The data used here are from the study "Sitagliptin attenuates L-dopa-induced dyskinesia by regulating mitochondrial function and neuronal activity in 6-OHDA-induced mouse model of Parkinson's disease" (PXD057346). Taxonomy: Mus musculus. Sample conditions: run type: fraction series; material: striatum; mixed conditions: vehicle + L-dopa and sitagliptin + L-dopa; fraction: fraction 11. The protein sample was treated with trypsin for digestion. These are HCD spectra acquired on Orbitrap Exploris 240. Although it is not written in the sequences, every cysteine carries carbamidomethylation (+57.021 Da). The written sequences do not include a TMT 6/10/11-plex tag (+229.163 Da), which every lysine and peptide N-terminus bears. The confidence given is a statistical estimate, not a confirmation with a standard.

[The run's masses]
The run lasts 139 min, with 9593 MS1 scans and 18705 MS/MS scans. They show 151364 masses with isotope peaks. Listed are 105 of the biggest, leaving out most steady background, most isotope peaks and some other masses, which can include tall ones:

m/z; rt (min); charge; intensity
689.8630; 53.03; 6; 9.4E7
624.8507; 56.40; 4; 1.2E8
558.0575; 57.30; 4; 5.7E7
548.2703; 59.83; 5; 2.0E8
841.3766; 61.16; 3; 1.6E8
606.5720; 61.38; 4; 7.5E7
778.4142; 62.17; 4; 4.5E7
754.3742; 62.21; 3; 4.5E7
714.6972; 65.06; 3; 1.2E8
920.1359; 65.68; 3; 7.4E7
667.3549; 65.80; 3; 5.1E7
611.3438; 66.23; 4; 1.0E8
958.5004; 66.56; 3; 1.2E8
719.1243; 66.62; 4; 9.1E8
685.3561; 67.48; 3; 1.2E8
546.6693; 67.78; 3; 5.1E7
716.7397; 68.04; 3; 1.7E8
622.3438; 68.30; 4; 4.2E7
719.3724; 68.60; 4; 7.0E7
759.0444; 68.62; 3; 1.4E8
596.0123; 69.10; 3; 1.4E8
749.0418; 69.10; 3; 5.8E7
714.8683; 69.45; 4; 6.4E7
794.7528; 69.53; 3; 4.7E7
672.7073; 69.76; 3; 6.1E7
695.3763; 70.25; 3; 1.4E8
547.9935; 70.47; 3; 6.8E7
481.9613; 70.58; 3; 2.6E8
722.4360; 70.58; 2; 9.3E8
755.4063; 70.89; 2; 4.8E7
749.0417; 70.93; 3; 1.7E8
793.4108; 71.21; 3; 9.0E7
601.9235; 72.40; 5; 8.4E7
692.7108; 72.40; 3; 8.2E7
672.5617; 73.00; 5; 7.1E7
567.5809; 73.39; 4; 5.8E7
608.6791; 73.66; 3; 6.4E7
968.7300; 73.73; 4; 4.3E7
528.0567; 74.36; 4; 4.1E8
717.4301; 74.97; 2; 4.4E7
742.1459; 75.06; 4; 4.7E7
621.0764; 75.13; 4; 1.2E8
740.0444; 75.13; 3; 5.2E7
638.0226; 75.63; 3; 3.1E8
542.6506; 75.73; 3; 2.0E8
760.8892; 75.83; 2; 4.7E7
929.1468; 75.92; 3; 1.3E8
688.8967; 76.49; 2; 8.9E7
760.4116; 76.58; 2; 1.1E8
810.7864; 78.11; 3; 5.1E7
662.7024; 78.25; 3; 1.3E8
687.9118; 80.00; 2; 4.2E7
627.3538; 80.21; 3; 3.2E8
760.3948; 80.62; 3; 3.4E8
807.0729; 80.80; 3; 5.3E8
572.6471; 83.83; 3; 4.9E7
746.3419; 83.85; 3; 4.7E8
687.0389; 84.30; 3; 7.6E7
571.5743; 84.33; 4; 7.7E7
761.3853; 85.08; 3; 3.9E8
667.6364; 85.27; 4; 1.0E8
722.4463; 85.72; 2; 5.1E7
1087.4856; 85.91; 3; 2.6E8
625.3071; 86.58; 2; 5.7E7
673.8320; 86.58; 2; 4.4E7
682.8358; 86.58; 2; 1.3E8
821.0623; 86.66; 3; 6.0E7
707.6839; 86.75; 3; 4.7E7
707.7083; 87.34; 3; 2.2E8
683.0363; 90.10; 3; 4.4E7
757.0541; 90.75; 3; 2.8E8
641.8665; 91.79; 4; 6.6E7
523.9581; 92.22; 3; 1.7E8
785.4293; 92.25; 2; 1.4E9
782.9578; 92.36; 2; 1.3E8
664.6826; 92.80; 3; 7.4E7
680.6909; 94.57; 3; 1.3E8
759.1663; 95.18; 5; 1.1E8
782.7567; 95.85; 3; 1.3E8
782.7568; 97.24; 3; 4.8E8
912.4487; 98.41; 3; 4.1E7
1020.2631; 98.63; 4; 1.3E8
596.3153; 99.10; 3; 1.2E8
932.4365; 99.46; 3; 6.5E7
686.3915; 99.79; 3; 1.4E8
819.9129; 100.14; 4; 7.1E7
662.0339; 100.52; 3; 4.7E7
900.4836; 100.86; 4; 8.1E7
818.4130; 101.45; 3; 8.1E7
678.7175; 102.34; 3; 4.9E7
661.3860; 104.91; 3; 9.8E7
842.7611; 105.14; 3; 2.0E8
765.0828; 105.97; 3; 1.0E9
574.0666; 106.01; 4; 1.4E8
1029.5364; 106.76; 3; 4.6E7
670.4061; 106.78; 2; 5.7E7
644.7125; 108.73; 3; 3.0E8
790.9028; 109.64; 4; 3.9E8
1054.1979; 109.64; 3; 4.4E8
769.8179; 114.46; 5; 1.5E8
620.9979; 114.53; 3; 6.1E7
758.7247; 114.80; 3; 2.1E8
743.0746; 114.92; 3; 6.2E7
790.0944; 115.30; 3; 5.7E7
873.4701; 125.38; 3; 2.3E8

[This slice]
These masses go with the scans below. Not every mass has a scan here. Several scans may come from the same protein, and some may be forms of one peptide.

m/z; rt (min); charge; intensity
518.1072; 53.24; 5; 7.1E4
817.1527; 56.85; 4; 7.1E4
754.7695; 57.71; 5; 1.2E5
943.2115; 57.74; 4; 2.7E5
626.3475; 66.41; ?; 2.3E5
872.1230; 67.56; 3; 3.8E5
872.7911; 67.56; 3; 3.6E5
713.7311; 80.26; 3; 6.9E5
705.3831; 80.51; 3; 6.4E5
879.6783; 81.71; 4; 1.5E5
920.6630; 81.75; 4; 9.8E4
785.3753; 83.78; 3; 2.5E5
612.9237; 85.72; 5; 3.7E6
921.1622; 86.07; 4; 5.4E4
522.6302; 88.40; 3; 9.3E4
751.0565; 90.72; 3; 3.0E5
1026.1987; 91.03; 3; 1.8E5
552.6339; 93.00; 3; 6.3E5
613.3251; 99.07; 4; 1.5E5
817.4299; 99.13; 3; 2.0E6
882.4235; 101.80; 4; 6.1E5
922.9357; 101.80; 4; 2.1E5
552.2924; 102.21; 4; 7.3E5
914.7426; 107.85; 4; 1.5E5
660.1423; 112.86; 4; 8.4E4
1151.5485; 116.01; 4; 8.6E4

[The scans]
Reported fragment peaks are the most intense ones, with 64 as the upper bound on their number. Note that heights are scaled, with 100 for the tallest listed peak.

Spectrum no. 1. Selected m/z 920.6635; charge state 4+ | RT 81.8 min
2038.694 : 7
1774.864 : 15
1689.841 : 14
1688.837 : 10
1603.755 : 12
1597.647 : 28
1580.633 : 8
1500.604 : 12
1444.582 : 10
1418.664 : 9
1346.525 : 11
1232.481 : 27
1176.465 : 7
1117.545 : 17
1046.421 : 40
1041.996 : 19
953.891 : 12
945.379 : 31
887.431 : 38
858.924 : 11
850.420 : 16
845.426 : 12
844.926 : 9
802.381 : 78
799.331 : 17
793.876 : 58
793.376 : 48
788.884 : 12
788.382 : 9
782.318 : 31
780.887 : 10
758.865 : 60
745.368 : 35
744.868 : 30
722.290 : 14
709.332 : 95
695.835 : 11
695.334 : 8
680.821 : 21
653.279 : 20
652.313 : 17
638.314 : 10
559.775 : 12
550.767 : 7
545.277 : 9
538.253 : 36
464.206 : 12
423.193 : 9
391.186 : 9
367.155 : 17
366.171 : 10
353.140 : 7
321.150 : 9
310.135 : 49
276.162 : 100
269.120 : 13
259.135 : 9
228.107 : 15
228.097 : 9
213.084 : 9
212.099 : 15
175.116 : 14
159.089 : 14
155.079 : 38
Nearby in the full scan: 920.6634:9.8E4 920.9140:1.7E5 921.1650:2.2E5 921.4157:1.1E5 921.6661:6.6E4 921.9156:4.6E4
Fragment assignments: 276.162 -> y2, 709.332 -> b11 2+, 802.381 -> b13 2+, 758.865 -> b12 2+, 793.876 -> b13-H2O 2+ iso1, 310.135 -> internal PPD, 793.376 -> b13-H2O 2+, 1046.421 -> y8, 155.079 -> internal GP, 887.431 -> b15 2+, 538.253 -> y4, 782.318 -> y6, 945.379 -> y7, 1597.647 -> y14, 1232.481 -> y10, 680.821 -> b10 2+, 653.279 -> y5, 1041.996 -> b18 2+, 367.155 -> internal GPPD, 1117.545 -> b8, 652.313 -> b9 2+, 799.331 -> y14 2+, 212.099 -> internal PN, 722.290 -> y12 2+, 175.116 -> y1, 159.089 -> Imm-W, 269.120 -> internal GPN, 953.891 -> y17 2+, 1603.755 -> b13, 845.426 -> b5, 464.206 -> internal PPDPG, 1500.604 -> y13, 1346.525 -> y11, 858.924 -> b14 2+, 366.171 -> internal PGPN, 259.135 -> y2-NH3, 423.193 -> internal PGPNG, 213.084 -> internal PD, 391.186 -> y3, 1580.633 -> y14-NH3
Candidates, best first:
1) ERGWSGNTWGGVSIGPPDPGPNGETYEDFDTR - 99%
From: Small ribosomal subunit protein uS5m (Mrps5, Q99N87)

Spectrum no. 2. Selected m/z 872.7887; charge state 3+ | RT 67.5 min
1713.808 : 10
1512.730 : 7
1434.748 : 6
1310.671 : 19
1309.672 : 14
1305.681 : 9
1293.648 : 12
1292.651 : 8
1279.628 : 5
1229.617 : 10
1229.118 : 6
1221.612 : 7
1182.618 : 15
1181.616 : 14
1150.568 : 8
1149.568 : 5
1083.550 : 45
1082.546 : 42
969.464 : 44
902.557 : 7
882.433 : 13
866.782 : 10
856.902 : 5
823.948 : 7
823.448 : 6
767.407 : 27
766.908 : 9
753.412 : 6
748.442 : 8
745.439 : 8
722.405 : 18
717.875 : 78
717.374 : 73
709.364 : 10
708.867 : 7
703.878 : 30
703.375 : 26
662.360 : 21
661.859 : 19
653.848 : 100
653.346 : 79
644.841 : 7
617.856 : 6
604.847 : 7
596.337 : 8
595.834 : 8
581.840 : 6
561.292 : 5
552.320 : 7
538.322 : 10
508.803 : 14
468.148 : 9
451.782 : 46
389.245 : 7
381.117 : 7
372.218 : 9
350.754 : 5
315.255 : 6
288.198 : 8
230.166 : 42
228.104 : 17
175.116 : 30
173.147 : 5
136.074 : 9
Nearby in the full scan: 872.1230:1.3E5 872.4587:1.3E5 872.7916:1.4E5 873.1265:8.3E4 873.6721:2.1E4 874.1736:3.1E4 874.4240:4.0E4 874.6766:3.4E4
Fragment assignments: 653.848 -> b8 2+ iso1, 653.346 -> b8 2+, 717.875 -> b9 2+ iso1, 717.374 -> b9 2+, 451.782 -> b4 2+, 1083.550 -> y9 iso1, 969.464 -> y8, 230.166 -> intact tag, 1082.546 -> y9, 175.116 -> y1, 767.407 -> b10 2+ iso1, 1310.671 -> y11 iso1, 722.405 -> y6, 1182.618 -> y10 iso1, 1309.672 -> y11, 508.803 -> b5 2+, 1181.616 -> y10, 882.433 -> y7, 1293.648 -> y11-NH3 iso1, 709.364 -> b9-NH3 2+ iso1, 766.908 -> b10 2+, 1305.681 -> b8, 468.148 -> internal SCGY, 136.074 -> Imm-Y, 372.218 -> y3-NH3, 596.337 -> b7 2+ iso1, 1292.651 -> y11-NH3, 288.198 -> y2, 595.834 -> b7 2+, 552.320 -> b6 2+, 381.117 -> internal CGY, 708.867 -> b9-NH3 2+, 823.948 -> b11 2+ iso1, 389.245 -> y3, 902.557 -> b4, 315.255 -> a1, 823.448 -> b11 2+, 856.902 -> y15 2+, 350.754 -> b2 2+
Candidates, best first:
1) LKSDNSSDQVISCGYITLR as its M+2 isotope - 98%
From: Pseudouridylate synthase TRUB1 (Trub1, Q8C0D0)

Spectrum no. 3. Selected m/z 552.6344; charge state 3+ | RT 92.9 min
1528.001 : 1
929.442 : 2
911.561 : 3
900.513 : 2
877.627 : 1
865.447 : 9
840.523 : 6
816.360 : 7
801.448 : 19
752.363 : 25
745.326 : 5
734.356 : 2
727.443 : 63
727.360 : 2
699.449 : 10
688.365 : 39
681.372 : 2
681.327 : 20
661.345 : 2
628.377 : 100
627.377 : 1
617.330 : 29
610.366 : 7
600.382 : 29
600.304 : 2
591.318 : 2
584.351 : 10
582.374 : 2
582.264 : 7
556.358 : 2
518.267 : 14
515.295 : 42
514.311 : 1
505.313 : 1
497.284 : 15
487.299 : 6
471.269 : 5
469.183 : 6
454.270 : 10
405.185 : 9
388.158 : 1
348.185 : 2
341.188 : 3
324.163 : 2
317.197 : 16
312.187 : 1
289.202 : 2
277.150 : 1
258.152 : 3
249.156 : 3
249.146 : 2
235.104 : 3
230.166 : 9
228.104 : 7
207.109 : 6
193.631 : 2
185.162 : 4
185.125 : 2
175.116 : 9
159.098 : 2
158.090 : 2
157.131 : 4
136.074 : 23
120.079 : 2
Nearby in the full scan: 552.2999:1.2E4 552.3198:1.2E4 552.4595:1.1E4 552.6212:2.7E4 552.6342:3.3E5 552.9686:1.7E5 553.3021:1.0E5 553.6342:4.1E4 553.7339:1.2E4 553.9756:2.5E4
Fragment assignments: 628.377 -> b4, 727.443 -> b5, 515.295 -> b3, 600.382 -> a4, 752.363 -> y6-CH4SO, 136.074 -> Imm-Y, 681.327 -> y5-CH4SO, 317.197 -> b1, 497.284 -> b3-H2O, 518.267 -> y4-CH4SO, 699.449 -> a5, 865.447 -> y7-CH4SO, 175.116 -> y1, 405.185 -> y3-CH4SO, 230.166 -> intact tag, 610.366 -> b4-H2O, 582.264 -> y4, 816.360 -> y6, 487.299 -> a3, 207.109 -> internal AY-CO, 840.523 -> b6, 469.183 -> y3, 745.326 -> y5, 157.131 -> internal IA-CO, 258.152 -> y2-CH4SO, 249.156 -> internal YL-CO, 235.104 -> internal AY, 911.561 -> b7, 158.090 -> y1-NH3, 348.185 -> internal IAY, 185.125 -> internal IA, 289.202 -> a1, 929.442 -> y7, 661.345 -> y11-H2O 2+, 277.150 -> internal YL, 312.187 -> internal PTL
Candidates, best first:
1) SPTLVIAYLM[+15.9949]M[+15.9949]R - 99%
From: Dual specificity protein phosphatase 3 (Dusp3, Q9D7X3)

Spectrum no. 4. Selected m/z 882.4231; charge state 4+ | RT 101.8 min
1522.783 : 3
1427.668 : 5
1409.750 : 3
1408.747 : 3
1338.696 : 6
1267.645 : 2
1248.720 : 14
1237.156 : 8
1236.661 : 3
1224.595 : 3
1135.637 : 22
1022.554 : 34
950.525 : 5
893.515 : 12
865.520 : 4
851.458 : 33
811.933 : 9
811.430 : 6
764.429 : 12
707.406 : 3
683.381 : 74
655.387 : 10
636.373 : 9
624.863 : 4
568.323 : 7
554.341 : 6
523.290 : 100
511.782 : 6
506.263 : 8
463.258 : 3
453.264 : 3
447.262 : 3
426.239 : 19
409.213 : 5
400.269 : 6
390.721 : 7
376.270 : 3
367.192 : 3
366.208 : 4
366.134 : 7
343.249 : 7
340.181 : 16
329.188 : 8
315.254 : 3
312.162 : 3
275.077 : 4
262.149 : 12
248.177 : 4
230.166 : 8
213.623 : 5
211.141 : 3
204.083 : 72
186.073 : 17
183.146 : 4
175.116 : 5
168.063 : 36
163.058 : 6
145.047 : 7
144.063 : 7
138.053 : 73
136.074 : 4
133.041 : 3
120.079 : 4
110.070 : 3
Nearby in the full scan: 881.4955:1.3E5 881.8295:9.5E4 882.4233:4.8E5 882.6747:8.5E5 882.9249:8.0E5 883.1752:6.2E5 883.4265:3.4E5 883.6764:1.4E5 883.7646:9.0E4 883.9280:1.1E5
Fragment assignments: none made
Candidates, best first: unassigned

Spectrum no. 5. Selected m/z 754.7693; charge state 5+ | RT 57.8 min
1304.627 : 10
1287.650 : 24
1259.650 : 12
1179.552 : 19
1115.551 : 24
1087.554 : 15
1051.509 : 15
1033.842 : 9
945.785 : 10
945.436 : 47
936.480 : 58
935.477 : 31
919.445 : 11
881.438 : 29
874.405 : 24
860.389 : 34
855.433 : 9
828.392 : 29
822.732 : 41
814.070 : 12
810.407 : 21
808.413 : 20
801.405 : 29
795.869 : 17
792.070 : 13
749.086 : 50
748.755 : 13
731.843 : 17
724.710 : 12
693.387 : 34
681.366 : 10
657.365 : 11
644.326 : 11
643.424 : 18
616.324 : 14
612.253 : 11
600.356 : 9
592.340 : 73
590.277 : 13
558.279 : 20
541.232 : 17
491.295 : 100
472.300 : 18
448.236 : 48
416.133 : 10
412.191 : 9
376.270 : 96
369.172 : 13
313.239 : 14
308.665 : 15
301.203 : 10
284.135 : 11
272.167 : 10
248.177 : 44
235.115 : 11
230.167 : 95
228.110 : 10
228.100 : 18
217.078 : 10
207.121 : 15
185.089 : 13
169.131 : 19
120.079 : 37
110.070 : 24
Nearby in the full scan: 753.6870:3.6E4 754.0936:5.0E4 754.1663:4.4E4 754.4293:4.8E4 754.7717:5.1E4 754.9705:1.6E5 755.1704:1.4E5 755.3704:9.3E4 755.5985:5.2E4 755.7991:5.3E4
Fragment assignments: 491.295 -> y2, 376.270 -> y1, 230.167 -> intact tag, 592.340 -> y3, 448.236 -> b2, 945.436 -> b7, 822.732 -> b17 3+, 120.079 -> Imm-F, 860.389 -> b13 2+, 693.387 -> y4, 881.438 -> b7-CH4SO, 874.405 -> b6, 1115.551 -> b9-CH4SO, 110.070 -> Imm-H, 810.407 -> b6-CH4SO, 808.413 -> y5, 1179.552 -> b9, 472.300 -> internal NK, 795.869 -> b12 2+, 541.232 -> internal PWQE, 731.843 -> b11 2+, 207.121 -> internal PH-CO, 616.324 -> b4, 369.172 -> internal PVGD, 590.277 -> b9 2+, 612.253 -> internal PVGDQD, 235.115 -> internal PH, 919.445 -> y6-NH3, 284.135 -> internal PW, 301.203 -> b1, 217.078 -> internal DT, 681.366 -> b5-CH4SO, 416.133 -> internal GDQD, 1304.627 -> y10, 412.191 -> internal PWQ, 600.356 -> internal QNK
Candidates, best first:
1) AM[+15.9949]PAEEAPHPWQEFQNKPVGDQDTTDK - 99%
From: Pentatricopeptide repeat-containing protein 1, mitochondrial (Ptcd1, Q8C2E4)

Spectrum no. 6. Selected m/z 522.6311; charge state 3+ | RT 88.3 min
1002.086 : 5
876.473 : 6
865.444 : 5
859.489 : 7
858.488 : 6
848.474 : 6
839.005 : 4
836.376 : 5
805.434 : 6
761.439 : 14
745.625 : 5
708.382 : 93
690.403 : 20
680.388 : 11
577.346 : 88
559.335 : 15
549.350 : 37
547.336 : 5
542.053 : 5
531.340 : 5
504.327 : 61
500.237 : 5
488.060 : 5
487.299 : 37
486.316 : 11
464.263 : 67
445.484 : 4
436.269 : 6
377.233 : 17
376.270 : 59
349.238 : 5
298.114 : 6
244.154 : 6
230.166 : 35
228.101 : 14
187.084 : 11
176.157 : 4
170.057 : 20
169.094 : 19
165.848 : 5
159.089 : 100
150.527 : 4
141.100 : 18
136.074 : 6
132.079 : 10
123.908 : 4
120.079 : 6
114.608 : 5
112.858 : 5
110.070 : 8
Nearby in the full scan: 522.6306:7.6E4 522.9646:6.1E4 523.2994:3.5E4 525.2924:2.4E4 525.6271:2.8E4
Fragment assignments: 159.089 -> Imm-W, 708.382 -> b4, 577.346 -> b3, 464.263 -> b2, 504.327 -> y2, 376.270 -> y1, 549.350 -> a3, 487.299 -> y2-NH3, 230.166 -> intact tag, 690.403 -> y3, 169.094 -> internal PA, 141.100 -> internal PA-CO, 377.233 -> b1, 559.335 -> b3-H2O, 761.439 -> y4, 680.388 -> a4, 486.316 -> y2-H2O, 859.489 -> y5 iso1, 858.488 -> y5, 120.079 -> Imm-F, 436.269 -> a2, 244.154 -> y2-NH3 2+, 848.474 -> a6, 805.434 -> b5, 876.473 -> b6, 349.238 -> a1
Candidates, best first:
1) FSIMPAWQK - 90%
From: Capping protein-inhibiting regulator of actin dynamics (Cracd, Q5PR69)

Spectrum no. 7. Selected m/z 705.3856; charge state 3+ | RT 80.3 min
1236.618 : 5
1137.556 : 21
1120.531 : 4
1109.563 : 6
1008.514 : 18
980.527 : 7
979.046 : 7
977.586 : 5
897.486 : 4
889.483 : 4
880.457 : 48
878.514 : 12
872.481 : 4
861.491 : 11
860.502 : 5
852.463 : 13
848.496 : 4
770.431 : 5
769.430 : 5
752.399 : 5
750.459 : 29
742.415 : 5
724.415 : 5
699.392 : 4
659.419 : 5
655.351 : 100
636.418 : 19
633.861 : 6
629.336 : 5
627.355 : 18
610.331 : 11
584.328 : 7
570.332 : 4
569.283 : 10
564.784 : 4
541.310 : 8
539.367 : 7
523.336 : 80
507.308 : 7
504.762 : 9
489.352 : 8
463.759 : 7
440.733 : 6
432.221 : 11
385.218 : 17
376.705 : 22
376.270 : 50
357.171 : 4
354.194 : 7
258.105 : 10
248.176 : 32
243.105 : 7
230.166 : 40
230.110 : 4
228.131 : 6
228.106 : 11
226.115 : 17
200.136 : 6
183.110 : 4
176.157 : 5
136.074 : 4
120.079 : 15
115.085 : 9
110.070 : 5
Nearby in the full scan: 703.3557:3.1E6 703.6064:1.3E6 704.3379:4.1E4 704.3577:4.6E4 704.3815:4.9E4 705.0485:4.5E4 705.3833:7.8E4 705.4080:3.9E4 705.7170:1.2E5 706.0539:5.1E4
Fragment assignments: none made
Candidates, best first: no peptide assigned

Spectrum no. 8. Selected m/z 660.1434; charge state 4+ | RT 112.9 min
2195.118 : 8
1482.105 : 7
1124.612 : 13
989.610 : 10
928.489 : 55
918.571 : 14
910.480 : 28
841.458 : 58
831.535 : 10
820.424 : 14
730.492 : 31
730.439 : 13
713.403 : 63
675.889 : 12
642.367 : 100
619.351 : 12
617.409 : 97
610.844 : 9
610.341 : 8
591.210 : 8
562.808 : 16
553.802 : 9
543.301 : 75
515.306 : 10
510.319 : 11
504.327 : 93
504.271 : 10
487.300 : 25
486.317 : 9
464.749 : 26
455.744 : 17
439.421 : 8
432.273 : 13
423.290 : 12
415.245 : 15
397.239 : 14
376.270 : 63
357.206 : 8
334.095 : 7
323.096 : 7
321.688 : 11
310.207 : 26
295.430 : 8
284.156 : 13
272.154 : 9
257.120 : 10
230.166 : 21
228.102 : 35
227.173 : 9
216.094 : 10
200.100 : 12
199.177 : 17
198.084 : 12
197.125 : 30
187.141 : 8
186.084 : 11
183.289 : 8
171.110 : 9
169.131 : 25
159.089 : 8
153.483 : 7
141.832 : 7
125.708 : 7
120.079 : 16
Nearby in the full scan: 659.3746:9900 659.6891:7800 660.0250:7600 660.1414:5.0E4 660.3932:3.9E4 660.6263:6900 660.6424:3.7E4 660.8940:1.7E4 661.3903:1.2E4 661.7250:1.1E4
Fragment assignments: 642.367 -> b4, 617.409 -> y3, 504.327 -> y2, 543.301 -> b3, 713.403 -> b5, 376.270 -> y1, 841.458 -> b6, 928.489 -> b7, 730.492 -> y4, 197.125 -> internal PV, 910.480 -> b7-H2O, 310.207 -> internal PVL, 487.300 -> y2-NH3, 169.131 -> internal PV-CO, 230.166 -> intact tag, 199.177 -> internal LL-CO, 415.245 -> b2, 918.571 -> y6, 397.239 -> b2-H2O, 1124.612 -> b9, 284.156 -> internal SPV, 423.290 -> internal PVLL, 198.084 -> internal QS-H2O, 200.100 -> internal AQ, 186.084 -> internal GGA, 257.120 -> internal GGAA, 515.306 -> a3, 989.610 -> y7, 831.535 -> y5, 216.094 -> internal QS, 486.317 -> y2-H2O, 227.173 -> internal LL, 171.110 -> internal VA
Candidates, best first:
1) NAQVAQSPVLLLGGAASTLLQK - 90%
From: 2-hydroxyacyl-CoA lyase 2 (Ilvbl, Q8BU33)

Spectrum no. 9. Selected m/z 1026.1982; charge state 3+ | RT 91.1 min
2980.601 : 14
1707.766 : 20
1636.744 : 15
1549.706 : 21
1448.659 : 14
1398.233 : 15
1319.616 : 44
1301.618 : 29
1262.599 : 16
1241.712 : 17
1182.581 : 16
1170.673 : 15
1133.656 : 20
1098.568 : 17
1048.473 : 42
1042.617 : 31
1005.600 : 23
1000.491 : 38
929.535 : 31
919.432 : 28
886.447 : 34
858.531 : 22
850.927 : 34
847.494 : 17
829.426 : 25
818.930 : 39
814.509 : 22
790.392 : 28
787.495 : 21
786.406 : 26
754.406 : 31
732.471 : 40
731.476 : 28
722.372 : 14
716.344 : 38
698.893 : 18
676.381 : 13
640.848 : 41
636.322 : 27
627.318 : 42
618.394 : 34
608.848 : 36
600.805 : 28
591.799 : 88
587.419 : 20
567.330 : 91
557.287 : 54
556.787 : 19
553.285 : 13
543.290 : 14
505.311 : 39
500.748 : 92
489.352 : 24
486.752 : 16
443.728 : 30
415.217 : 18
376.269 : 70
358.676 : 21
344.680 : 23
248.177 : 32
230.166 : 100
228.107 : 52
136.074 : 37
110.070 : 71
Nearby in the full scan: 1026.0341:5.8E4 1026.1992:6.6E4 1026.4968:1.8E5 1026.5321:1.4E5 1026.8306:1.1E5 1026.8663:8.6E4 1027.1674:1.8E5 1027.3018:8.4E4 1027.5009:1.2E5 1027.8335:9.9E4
Fragment assignments: 230.166 -> intact tag, 567.330 -> b6 2+, 376.269 -> y1, 640.848 -> b7 2+, 505.311 -> y2, 136.074 -> Imm-Y, 618.394 -> y3, 850.927 -> b10 2+, 886.447 -> b11 2+, 929.535 -> y6-CH4SO, 1042.617 -> y7-CH4SO, 731.476 -> y4, 786.406 -> b9 2+, 1005.600 -> b5, 814.509 -> y5-CH4SO, 858.531 -> b4, 787.495 -> b3, 1133.656 -> b6, 587.419 -> b1, 1241.712 -> y9-CH4SO, 1170.673 -> y8-CH4SO, 722.372 -> b8 2+
Candidates, best first:
1) KAEAFQM[+15.9949]YQEAAQLDM[+15.9949]LLEK - 99%
From: Flotillin-1 (Flot1, O08917)
Likely also present: EHGYLGNLSAVASTEGTIEETLNEASR [z=3] - 553.285 -> b3, 716.344 -> b4, 790.392 -> y7, 829.426 -> b5, 919.432 -> y8, 1000.491 -> b7, 1048.473 -> y9, 1262.599 -> y11, 1319.616 -> y12, 1448.659 -> y13, 1549.706 -> y14, 1636.744 -> y15, 1707.766 -> y16

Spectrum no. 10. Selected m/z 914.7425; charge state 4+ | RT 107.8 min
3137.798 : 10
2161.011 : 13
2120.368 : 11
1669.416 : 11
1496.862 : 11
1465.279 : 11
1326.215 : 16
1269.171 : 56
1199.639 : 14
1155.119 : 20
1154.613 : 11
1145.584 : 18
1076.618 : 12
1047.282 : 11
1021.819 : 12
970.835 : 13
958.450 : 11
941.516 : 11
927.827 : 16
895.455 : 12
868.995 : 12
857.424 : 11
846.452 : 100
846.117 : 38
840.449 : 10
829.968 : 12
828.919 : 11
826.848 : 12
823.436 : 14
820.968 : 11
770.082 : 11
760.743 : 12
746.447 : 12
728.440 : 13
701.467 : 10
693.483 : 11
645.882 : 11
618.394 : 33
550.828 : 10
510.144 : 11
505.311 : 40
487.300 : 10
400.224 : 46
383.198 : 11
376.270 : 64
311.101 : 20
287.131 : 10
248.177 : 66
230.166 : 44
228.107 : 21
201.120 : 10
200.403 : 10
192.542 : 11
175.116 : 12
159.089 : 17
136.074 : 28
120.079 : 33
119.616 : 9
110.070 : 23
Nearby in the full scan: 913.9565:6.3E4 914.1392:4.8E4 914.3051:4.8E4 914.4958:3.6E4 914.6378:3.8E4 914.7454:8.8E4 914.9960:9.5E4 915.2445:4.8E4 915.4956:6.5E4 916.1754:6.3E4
Fragment assignments: none made
Candidates, best first: none found

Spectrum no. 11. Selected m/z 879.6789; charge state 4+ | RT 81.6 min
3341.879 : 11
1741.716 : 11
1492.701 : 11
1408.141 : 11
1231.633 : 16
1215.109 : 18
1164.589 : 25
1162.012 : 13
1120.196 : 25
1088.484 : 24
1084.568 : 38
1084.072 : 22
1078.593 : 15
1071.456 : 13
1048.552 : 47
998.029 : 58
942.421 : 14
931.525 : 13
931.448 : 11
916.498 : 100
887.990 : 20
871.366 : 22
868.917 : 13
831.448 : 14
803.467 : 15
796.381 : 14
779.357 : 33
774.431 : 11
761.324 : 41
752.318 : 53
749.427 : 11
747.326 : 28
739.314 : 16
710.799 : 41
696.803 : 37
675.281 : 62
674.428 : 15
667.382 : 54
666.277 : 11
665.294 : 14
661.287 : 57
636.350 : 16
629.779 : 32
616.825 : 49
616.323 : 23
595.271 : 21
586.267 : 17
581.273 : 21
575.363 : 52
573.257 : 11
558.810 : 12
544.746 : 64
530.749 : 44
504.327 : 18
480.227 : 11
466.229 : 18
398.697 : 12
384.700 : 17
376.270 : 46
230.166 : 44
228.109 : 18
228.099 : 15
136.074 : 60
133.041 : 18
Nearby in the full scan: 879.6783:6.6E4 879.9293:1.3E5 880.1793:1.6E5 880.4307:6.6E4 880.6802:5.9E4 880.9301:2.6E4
Fragment assignments: 916.498 -> y14 2+, 544.746 -> b6 2+, 675.281 -> b8 2+, 136.074 -> Imm-Y, 998.029 -> y15 2+, 667.382 -> y9 2+, 752.318 -> b10-H2O 2+, 575.363 -> y3, 1048.552 -> y16 2+, 376.270 -> y1, 230.166 -> intact tag, 761.324 -> b10 2+, 710.799 -> b9 2+, 1084.568 -> y17 2+ iso1, 779.357 -> b4-NH3, 1088.484 -> b6, 871.366 -> b12 2+, 1084.072 -> y17 2+, 595.271 -> b7 2+, 887.990 -> y13 2+, 504.327 -> y2, 133.041 -> Imm-C(cam), 586.267 -> b7-H2O 2+, 1078.593 -> y7, 803.467 -> y5, 674.428 -> y4, 942.421 -> b5-NH3, 796.381 -> b4, 831.448 -> y12 2+, 1071.456 -> b6-NH3, 931.525 -> y6, 398.697 -> b4 2+, 666.277 -> b8-H2O 2+, 480.227 -> b5 2+, 774.431 -> y11 2+, 1741.716 -> b12
Candidates, best first:
1) RCSYYETCATYGLNVDRVFQEVAQK - 99%
From: Arf-GAP with GTPase, ANK repeat and PH domain-containing protein 2 (Agap2, Q3UHD9)

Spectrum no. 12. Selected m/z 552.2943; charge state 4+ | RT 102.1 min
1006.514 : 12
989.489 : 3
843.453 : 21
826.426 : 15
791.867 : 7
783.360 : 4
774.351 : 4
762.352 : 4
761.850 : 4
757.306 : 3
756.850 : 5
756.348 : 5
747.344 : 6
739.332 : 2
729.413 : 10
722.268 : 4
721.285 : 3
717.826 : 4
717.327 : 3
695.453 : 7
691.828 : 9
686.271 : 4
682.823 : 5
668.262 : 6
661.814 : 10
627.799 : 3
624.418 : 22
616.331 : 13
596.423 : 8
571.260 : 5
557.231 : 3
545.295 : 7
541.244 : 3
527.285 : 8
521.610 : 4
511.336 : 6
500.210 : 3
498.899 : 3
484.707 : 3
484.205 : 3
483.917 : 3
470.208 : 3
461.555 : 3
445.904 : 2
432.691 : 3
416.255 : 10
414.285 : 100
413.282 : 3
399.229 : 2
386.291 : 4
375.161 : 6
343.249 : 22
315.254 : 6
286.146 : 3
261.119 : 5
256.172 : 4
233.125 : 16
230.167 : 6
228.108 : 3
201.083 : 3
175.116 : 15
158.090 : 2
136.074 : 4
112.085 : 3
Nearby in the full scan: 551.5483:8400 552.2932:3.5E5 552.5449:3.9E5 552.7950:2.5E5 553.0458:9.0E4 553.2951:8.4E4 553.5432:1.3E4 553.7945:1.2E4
Fragment assignments: none made
Candidates, best first: unidentified

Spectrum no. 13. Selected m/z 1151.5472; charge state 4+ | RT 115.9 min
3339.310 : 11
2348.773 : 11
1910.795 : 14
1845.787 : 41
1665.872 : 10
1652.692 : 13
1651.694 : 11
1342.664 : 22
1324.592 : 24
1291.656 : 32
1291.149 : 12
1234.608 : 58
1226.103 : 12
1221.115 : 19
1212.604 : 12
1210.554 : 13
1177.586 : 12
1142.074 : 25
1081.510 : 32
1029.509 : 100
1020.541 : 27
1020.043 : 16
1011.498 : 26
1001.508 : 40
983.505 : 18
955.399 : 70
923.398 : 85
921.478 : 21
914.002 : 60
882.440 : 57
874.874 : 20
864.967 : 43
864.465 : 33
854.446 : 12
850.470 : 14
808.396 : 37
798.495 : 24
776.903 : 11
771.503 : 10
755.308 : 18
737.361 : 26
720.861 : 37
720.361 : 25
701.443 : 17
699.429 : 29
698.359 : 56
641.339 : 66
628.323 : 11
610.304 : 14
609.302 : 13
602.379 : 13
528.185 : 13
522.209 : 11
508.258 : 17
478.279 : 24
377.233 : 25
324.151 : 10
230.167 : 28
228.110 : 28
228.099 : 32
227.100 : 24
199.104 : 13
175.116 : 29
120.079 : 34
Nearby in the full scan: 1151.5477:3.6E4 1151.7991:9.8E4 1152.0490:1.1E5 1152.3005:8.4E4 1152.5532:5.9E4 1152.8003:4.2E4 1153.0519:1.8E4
Fragment assignments: 1029.509 -> b7, 923.398 -> y15-CH4SO 2+, 955.399 -> y15 2+, 641.339 -> b3, 914.002 -> b12 2+, 1234.608 -> b18 2+, 882.440 -> b6, 698.359 -> b4, 864.967 -> b11 2+ iso1, 1845.787 -> y15-CH4SO, 1001.508 -> a7, 808.396 -> y6, 120.079 -> Imm-F, 864.465 -> b11 2+, 1291.656 -> b19 2+ iso1, 1081.510 -> y8, 175.116 -> y1, 699.429 -> internal PPFK, 230.167 -> intact tag, 1020.541 -> b14 2+ iso1, 737.361 -> y5, 1011.498 -> b7-H2O, 377.233 -> b1, 1142.074 -> b16 2+, 227.100 -> internal PE, 798.495 -> internal PPFKV, 478.279 -> b2, 1324.592 -> y10, 921.478 -> y7, 701.443 -> internal PFKV, 508.258 -> y3, 1020.043 -> b14 2+, 609.302 -> y4, 602.379 -> internal PFK, 1652.692 -> y13-CH4SO iso1, 199.104 -> internal PE-CO, 528.185 -> internal PDEDA, 1210.554 -> y9, 854.446 -> a6, 1177.586 -> b17 2+, 1226.103 -> b18-NH3 2+, 1291.149 -> b19 2+, 1651.694 -> y13-CH4SO, 324.151 -> internal PPE
Candidates, best first:
1) FTYGPSFPPFKVPDEDANLIPPEM[+15.9949]DNECIAQTWFR - 99%
From: Ral GTPase-activating protein subunit beta (Ralgapb, Q8BQZ4)

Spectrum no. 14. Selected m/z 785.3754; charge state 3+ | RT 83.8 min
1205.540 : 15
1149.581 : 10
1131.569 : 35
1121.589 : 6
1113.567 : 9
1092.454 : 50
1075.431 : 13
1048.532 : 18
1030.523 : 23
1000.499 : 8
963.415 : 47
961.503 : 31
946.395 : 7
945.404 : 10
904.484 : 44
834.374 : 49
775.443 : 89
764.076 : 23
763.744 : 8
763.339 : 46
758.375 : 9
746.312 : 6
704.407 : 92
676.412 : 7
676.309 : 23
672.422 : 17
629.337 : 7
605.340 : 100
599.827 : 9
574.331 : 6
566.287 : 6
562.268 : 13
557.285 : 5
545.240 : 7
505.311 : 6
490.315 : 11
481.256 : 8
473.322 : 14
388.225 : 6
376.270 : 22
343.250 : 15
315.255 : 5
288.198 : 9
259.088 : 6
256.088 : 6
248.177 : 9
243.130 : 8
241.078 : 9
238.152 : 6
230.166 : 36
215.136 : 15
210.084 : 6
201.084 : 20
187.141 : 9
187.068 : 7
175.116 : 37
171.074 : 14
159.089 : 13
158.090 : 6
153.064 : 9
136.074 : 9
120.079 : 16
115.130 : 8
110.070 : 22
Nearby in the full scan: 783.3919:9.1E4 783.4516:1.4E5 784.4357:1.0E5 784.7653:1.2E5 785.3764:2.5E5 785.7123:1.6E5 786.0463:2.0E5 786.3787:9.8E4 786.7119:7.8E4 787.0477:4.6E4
Fragment assignments: 605.340 -> b3, 704.407 -> b4, 775.443 -> b5, 1092.454 -> y9, 834.374 -> y7, 963.415 -> y8, 763.339 -> y6, 904.484 -> b6, 175.116 -> y1, 230.166 -> intact tag, 1131.569 -> b9-H2O, 961.503 -> b7, 1030.523 -> b8-H2O, 676.309 -> y5, 201.084 -> internal AE, 1048.532 -> b8, 120.079 -> Imm-F, 343.250 -> b1, 1205.540 -> y10, 215.136 -> internal TL, 1075.431 -> y9-NH3, 562.268 -> y4, 490.315 -> b2, 1149.581 -> b9, 945.404 -> y8-H2O, 187.141 -> internal TL-CO, 288.198 -> y2, 241.078 -> internal EE-H2O, 243.130 -> internal LE, 946.395 -> y8-NH3, 545.240 -> y4-NH3, 187.068 -> internal EG, 676.412 -> a4, 158.090 -> y1-NH3, 1121.589 -> a9, 746.312 -> y6-NH3, 259.088 -> internal EE, 315.255 -> a1
Candidates, best first:
1) LFDVAEGSTLEEASNNCIR - 99%
From: cGMP-specific 3',5'-cyclic phosphodiesterase (Pde5a, Q8CG03)

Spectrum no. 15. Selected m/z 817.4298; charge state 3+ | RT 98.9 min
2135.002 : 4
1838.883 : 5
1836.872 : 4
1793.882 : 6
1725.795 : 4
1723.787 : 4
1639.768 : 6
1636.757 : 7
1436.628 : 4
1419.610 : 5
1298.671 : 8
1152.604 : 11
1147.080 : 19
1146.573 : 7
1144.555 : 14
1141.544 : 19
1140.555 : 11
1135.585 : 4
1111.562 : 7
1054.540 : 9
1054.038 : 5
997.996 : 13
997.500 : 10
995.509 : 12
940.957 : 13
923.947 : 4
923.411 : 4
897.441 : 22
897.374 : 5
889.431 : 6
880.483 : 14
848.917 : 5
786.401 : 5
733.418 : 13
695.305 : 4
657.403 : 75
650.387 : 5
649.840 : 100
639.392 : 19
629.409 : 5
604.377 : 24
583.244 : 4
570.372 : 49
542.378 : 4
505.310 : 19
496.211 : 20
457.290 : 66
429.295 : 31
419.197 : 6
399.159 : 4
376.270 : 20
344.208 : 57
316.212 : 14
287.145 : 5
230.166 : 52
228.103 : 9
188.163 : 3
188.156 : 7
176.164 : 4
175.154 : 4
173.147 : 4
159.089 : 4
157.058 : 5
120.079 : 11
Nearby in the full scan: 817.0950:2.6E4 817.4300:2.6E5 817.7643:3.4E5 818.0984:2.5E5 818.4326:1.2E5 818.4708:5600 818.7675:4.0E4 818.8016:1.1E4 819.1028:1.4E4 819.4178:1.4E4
Fragment assignments: 649.840 -> y8 2+, 657.403 -> b4, 457.290 -> b2, 344.208 -> b1, 230.166 -> intact tag, 570.372 -> b3, 429.295 -> a2, 604.377 -> y3, 897.441 -> y12 2+, 496.211 -> internal PPWD, 376.270 -> y1, 639.392 -> b4-H2O, 505.310 -> y2, 880.483 -> y5, 316.212 -> a1, 997.996 -> y14 2+ iso1, 940.957 -> y13 2+, 733.418 -> y4, 995.509 -> y6, 1152.604 -> b8, 120.079 -> Imm-F, 997.500 -> y14 2+, 1054.540 -> y15 2+ iso1, 1298.671 -> y8, 1793.882 -> y12, 419.197 -> internal DFR, 848.917 -> y11 2+, 629.409 -> a4, 1054.038 -> y15 2+, 399.159 -> internal PWD, 1135.585 -> b8-NH3, 159.089 -> Imm-W, 923.947 -> b13 2+, 542.378 -> a3
Candidates, best first:
1) NIISPPWDFRDFEVEK - 99%
From: Cell division cycle protein 16 homolog (Cdc16, Q8R349)

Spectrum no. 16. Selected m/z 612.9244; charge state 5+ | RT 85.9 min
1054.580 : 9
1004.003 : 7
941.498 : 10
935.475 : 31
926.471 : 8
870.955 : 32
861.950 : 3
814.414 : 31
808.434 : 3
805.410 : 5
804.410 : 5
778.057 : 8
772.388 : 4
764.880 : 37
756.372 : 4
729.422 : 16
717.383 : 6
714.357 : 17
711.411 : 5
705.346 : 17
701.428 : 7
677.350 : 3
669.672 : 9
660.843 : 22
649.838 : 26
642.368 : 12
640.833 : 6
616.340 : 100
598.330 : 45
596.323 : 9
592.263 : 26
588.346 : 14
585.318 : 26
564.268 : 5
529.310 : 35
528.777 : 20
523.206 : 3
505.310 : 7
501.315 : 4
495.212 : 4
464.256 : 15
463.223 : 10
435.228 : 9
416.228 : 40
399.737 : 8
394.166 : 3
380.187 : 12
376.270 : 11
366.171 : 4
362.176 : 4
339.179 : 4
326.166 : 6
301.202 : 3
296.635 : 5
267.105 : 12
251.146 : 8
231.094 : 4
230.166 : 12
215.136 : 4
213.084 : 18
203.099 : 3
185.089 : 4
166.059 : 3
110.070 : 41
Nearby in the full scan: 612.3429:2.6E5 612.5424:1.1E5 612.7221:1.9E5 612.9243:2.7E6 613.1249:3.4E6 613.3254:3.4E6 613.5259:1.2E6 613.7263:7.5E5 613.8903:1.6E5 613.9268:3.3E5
Fragment assignments: 616.340 -> b4, 598.330 -> b4-H2O, 110.070 -> Imm-H, 416.228 -> b2, 764.880 -> y10 2+, 529.310 -> b3, 870.955 -> y12 2+, 935.475 -> y13 2+, 814.414 -> y11 2+, 649.838 -> y8 2+, 585.318 -> y7 2+, 592.263 -> internal PDLHE, 660.843 -> b10 2+, 528.777 -> y6 2+, 213.084 -> internal PD, 714.357 -> y9 2+, 705.346 -> internal PDLHEI, 729.422 -> b5, 464.256 -> y5 2+, 588.346 -> a4, 380.187 -> internal LHE, 230.166 -> intact tag, 267.105 -> internal HE, 642.368 -> y3, 376.270 -> y1, 941.498 -> b7, 463.223 -> internal PDLH, 596.323 -> b9 2+, 1054.580 -> b8, 669.672 -> y14 3+, 926.471 -> y13-H2O 2+, 399.737 -> y4 2+, 778.057 -> y17 3+, 251.146 -> internal LH, 505.310 -> y2, 1004.003 -> y14 2+, 701.428 -> a5, 717.383 -> b11 2+, 640.833 -> y8-H2O 2+, 326.166 -> internal IPD, 805.410 -> y11-H2O 2+, 711.411 -> b5-H2O, 185.089 -> internal PD-CO, 362.176 -> internal LHE-H2O, 501.315 -> a3, 231.094 -> internal TE, 756.372 -> y10-NH3 2+, 495.212 -> internal DLHE, 366.171 -> internal DLH, 301.202 -> b1, 861.950 -> y12-H2O 2+, 203.099 -> internal TE-CO, 808.434 -> b13-H2O 2+
Candidates, best first:
1) ADLSIPDLHEIVTEELEERHEK - 99%
From: Ral GTPase-activating protein subunit beta (Ralgapb, Q8BQZ4)

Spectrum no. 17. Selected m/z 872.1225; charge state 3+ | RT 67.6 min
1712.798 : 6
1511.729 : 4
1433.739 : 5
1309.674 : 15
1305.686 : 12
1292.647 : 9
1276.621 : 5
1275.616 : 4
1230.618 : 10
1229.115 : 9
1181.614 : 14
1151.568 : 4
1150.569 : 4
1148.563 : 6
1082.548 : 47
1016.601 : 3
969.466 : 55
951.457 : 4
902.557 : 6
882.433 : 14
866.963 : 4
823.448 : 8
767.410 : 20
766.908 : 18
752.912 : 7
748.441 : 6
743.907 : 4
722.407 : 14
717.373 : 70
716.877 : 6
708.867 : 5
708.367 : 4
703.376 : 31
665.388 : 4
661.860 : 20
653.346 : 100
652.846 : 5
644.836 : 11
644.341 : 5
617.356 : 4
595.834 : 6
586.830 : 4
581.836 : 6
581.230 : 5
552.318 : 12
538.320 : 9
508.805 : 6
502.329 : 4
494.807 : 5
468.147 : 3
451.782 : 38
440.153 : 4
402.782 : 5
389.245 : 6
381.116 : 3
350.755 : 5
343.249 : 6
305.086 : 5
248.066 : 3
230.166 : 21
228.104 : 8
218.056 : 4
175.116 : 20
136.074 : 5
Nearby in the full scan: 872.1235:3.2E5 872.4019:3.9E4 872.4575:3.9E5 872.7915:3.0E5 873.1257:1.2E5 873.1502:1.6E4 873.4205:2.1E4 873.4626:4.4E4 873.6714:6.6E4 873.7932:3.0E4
Fragment assignments: 653.346 -> b8 2+, 717.373 -> b9 2+, 969.466 -> y8, 1082.548 -> y9, 451.782 -> b4 2+, 230.166 -> intact tag, 767.410 -> b10 2+ iso1, 175.116 -> y1, 766.908 -> b10 2+, 1309.674 -> y11, 722.407 -> y6, 882.433 -> y7, 1181.614 -> y10, 552.318 -> b6 2+, 1305.686 -> b8, 644.836 -> b8-NH3 2+, 1292.647 -> y11-NH3, 823.448 -> b11 2+, 595.834 -> b7 2+, 508.805 -> b5 2+, 1712.798 -> y15, 343.249 -> b1, 389.245 -> y3, 902.557 -> b4, 708.867 -> b9-NH3 2+, 1433.739 -> b9, 644.341 -> b8-H2O 2+, 305.086 -> internal SCG, 350.755 -> b2 2+, 136.074 -> Imm-Y, 708.367 -> b9-H2O 2+, 586.830 -> b7-H2O 2+, 1511.729 -> y13, 866.963 -> b12 2+, 502.329 -> y4, 218.056 -> internal CG, 951.457 -> y8-H2O, 665.388 -> y5, 1016.601 -> b5, 468.147 -> internal SCGY, 248.066 -> internal SC, 381.116 -> internal CGY
Candidates, best first:
1) LKSDNSSDQVISCGYITLR - 99%
From: Pseudouridylate synthase TRUB1 (Trub1, Q8C0D0)

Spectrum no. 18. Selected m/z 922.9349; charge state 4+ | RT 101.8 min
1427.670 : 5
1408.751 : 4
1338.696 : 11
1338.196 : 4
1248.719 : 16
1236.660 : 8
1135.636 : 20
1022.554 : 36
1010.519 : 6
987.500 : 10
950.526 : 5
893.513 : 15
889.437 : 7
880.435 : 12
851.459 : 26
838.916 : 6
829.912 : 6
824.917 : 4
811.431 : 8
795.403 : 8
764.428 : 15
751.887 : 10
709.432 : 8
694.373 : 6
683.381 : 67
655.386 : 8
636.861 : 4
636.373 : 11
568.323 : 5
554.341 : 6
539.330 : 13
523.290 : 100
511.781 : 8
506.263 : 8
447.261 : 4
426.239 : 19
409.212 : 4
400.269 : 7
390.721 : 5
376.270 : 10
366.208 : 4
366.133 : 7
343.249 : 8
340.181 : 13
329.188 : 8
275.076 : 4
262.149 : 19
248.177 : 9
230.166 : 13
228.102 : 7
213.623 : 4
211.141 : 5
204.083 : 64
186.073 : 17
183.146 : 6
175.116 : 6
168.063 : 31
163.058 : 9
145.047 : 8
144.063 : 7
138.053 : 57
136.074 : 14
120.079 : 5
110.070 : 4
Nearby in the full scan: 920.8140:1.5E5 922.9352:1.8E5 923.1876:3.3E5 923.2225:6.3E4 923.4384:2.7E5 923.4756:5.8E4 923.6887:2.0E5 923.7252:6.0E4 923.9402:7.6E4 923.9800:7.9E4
Fragment assignments: 523.290 -> y5, 683.381 -> b5, 204.083 -> HexNAc oxonium, 138.053 -> HexNAc fragment oxonium, 1022.554 -> b8, 168.063 -> HexNAc-2H2O oxonium, 851.459 -> y9, 1135.636 -> b9, 426.239 -> y4, 262.149 -> y5 2+, 186.073 -> HexNAc-H2O oxonium, 1248.719 -> b10, 893.513 -> b7, 764.428 -> y8, 340.181 -> internal EPL, 230.166 -> intact tag, 1338.696 -> Y1 2+ iso1, 636.373 -> y6, 329.188 -> y3, 506.263 -> y5-NH3, 1236.660 -> Y0 2+, 655.386 -> a5, 343.249 -> b1, 400.269 -> b2, 366.133 -> HexHexNAc oxonium, 144.063 -> HexNAc fragment oxonium, 175.116 -> y1, 183.146 -> internal PL-CO, 554.341 -> b4, 211.141 -> internal PL, 950.526 -> y10, 213.623 -> y4 2+, 275.076 -> internal CN, 1338.196 -> Y1 2+, 409.212 -> y4-NH3, 1408.751 -> b11
Candidates, best first:
1) IGPGEPLELLCNVSGALPPPGR carrying about 1216 Da of N-glycan of unsettled composition - 90%
From: Immunoglobulin superfamily member 8 (Igsf8, Q8R366)

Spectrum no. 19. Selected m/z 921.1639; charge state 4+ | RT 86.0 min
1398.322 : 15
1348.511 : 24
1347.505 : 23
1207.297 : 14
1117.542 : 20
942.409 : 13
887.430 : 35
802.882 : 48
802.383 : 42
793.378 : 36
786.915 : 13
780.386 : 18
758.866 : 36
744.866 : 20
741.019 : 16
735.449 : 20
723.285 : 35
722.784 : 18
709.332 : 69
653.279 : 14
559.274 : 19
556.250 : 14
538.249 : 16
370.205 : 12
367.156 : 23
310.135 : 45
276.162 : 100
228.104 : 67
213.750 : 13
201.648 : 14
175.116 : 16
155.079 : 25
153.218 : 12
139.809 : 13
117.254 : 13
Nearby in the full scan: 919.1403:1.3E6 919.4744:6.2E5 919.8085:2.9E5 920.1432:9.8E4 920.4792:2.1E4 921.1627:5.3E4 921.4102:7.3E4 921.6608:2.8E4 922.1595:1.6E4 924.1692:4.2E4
Fragment assignments: 276.162 -> y2, 709.332 -> b11 2+, 802.882 -> b13 2+ iso1, 310.135 -> internal PPD, 802.383 -> b13 2+, 793.378 -> b13-H2O 2+, 758.866 -> b12 2+, 723.285 -> y12 2+ iso1, 887.430 -> b15 2+, 155.079 -> internal GP, 1348.511 -> y11 iso1, 367.156 -> internal GPPD, 1347.505 -> y11, 1117.542 -> b8, 559.274 -> b8 2+, 722.784 -> y12 2+, 175.116 -> y1, 538.249 -> y4, 653.279 -> y5
Candidates, best first:
1) ERGWSGNTWGGVSIGPPDPGPN[+0.9840]GETYEDFDTR as its M+1 isotope - 80%
2) ERGWSGNTWGGVSIGPPDPGPNGETYEDFDTR as its M+2 isotope - 10%
From: Small ribosomal subunit protein uS5m (Mrps5, Q99N87)

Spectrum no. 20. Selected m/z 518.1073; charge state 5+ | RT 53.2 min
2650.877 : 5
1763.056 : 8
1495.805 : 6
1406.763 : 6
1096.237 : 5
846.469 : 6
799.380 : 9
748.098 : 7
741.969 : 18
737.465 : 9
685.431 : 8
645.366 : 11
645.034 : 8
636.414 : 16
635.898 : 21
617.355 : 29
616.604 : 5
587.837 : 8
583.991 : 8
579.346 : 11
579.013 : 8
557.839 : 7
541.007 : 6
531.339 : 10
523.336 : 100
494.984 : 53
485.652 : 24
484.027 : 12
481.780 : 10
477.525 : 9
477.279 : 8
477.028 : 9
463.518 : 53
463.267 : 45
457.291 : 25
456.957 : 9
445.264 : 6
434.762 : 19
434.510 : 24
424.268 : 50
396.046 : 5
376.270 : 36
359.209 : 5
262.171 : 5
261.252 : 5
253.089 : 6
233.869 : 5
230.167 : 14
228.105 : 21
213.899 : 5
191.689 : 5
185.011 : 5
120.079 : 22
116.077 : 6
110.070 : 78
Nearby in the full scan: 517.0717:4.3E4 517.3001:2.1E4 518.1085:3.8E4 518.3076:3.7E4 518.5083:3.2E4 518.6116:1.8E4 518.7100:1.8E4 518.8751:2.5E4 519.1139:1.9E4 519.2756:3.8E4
Fragment assignments: 523.336 -> y2, 110.070 -> Imm-H, 494.984 -> b7 3+, 424.268 -> b5 3+, 376.270 -> y1, 617.355 -> b10 3+, 457.291 -> b6 3+, 120.079 -> Imm-F, 635.898 -> b5 2+, 741.969 -> b7 2+, 636.414 -> y3, 230.167 -> intact tag, 579.346 -> b9 3+ iso1, 737.465 -> y4, 685.431 -> b6 2+, 579.013 -> b9 3+, 253.089 -> internal HD, 262.171 -> y2 2+
Candidates, best first:
1) NKKPDVLHDDTIFK - 99%
From: Caspase-12 (Casp12, O08736)

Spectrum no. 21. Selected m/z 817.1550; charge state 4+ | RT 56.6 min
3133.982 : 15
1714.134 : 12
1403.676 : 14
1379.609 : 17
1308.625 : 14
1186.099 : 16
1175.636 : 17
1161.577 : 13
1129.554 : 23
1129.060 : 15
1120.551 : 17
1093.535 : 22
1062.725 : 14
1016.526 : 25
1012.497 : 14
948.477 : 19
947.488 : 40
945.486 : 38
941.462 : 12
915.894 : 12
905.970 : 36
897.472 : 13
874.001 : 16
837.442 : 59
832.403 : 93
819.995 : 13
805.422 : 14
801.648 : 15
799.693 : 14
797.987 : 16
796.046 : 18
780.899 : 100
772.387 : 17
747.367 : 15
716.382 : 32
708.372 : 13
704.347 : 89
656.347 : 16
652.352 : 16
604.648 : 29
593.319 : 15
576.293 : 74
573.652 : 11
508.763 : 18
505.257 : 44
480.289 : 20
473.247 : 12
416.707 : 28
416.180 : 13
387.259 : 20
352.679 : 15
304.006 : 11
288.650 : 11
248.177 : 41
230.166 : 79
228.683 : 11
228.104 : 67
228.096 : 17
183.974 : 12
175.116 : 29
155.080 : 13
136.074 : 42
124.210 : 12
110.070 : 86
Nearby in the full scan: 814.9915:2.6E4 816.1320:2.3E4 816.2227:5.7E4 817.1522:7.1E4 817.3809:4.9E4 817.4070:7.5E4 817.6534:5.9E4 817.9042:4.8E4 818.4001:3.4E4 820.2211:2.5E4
Fragment assignments: 780.899 -> y11 2+, 832.403 -> b6, 704.347 -> b5, 110.070 -> Imm-H, 230.166 -> intact tag, 576.293 -> b4, 837.442 -> y12 2+, 505.257 -> b3, 136.074 -> Imm-Y, 945.486 -> b7, 905.970 -> y13 2+, 716.382 -> y10 2+, 175.116 -> y1, 1016.526 -> b8, 387.259 -> y4 2+, 480.289 -> y6 2+, 1175.636 -> y8, 772.387 -> y11-NH3 2+, 652.352 -> y9 2+, 1308.625 -> b10, 1161.577 -> b9-H2O
Candidates, best first:
1) SGMAQQIAYEM[+15.9949]HLEQQSEGELQKR - 99%
From: Ral GTPase-activating protein subunit beta (Ralgapb, Q8BQZ4)

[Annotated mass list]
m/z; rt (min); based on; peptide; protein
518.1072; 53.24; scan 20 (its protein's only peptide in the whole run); NKKPDVLHDDTIFK; Casp12 (rests on one peptide)
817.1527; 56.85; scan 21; SGMAQQIAYEM[+15.9949]HLEQQSEGELQKR; Ralgapb
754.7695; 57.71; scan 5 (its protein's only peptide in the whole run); AM[+15.9949]PAEEAPHPWQEFQNKPVGDQDTTDK; Ptcd1 (rests on one peptide)
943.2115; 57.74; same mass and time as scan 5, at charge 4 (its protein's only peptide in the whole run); AM[+15.9949]PAEEAPHPWQEFQNKPVGDQDTTDK; Ptcd1 (rests on one peptide)
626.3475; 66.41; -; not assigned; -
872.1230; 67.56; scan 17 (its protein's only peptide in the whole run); LKSDNSSDQVISCGYITLR; Trub1 (rests on one peptide)
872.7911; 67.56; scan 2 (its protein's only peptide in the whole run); LKSDNSSDQVISCGYITLR as its M+2 isotope; Trub1 (rests on one peptide)
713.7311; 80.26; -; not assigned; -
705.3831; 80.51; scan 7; not assigned; -
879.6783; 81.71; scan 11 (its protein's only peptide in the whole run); RCSYYETCATYGLNVDRVFQEVAQK; Agap2 (rests on one peptide)
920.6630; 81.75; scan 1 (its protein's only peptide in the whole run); ERGWSGNTWGGVSIGPPDPGPNGETYEDFDTR; Mrps5 (rests on one peptide)
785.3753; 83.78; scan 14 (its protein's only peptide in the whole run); LFDVAEGSTLEEASNNCIR; Pde5a (rests on one peptide)
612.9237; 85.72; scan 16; ADLSIPDLHEIVTEELEERHEK; Ralgapb
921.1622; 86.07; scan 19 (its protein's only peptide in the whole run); ERGWSGNTWGGVSIGPPDPGPN[+0.9840]GETYEDFDTR as its M+1 isotope (uncertain); Mrps5 (rests on one peptide)
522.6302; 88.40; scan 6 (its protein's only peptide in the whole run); FSIMPAWQK; Cracd (rests on one peptide)
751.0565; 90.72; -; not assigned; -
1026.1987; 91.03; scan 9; KAEAFQM[+15.9949]YQEAAQLDM[+15.9949]LLEK; Flot1
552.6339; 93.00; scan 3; SPTLVIAYLM[+15.9949]M[+15.9949]R; Dusp3
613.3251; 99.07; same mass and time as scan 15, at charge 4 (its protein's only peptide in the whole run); NIISPPWDFRDFEVEK; Cdc16 (rests on one peptide)
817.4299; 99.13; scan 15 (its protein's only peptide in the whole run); NIISPPWDFRDFEVEK; Cdc16 (rests on one peptide)
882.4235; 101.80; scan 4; not assigned; -
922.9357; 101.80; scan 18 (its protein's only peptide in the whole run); IGPGEPLELLCNVSGALPPPGR with an N-glycan of about 1216 Da, composition not settled; Igsf8 (rests on one peptide)
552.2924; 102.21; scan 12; not assigned; -
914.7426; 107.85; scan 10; not assigned; -
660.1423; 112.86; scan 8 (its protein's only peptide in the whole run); NAQVAQSPVLLLGGAASTLLQK; Ilvbl (rests on one peptide)
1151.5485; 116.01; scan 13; FTYGPSFPPFKVPDEDANLIPPEM[+15.9949]DNECIAQTWFR; Ralgapb

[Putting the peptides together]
- Scans 13, 16 and 21: 3 peptides of Ral GTPase-activating protein subunit beta (Ralgapb, Q8BQZ4). These scans cover residues 251-285, 1029-1050 and 1053-1076 of its 1484 residues.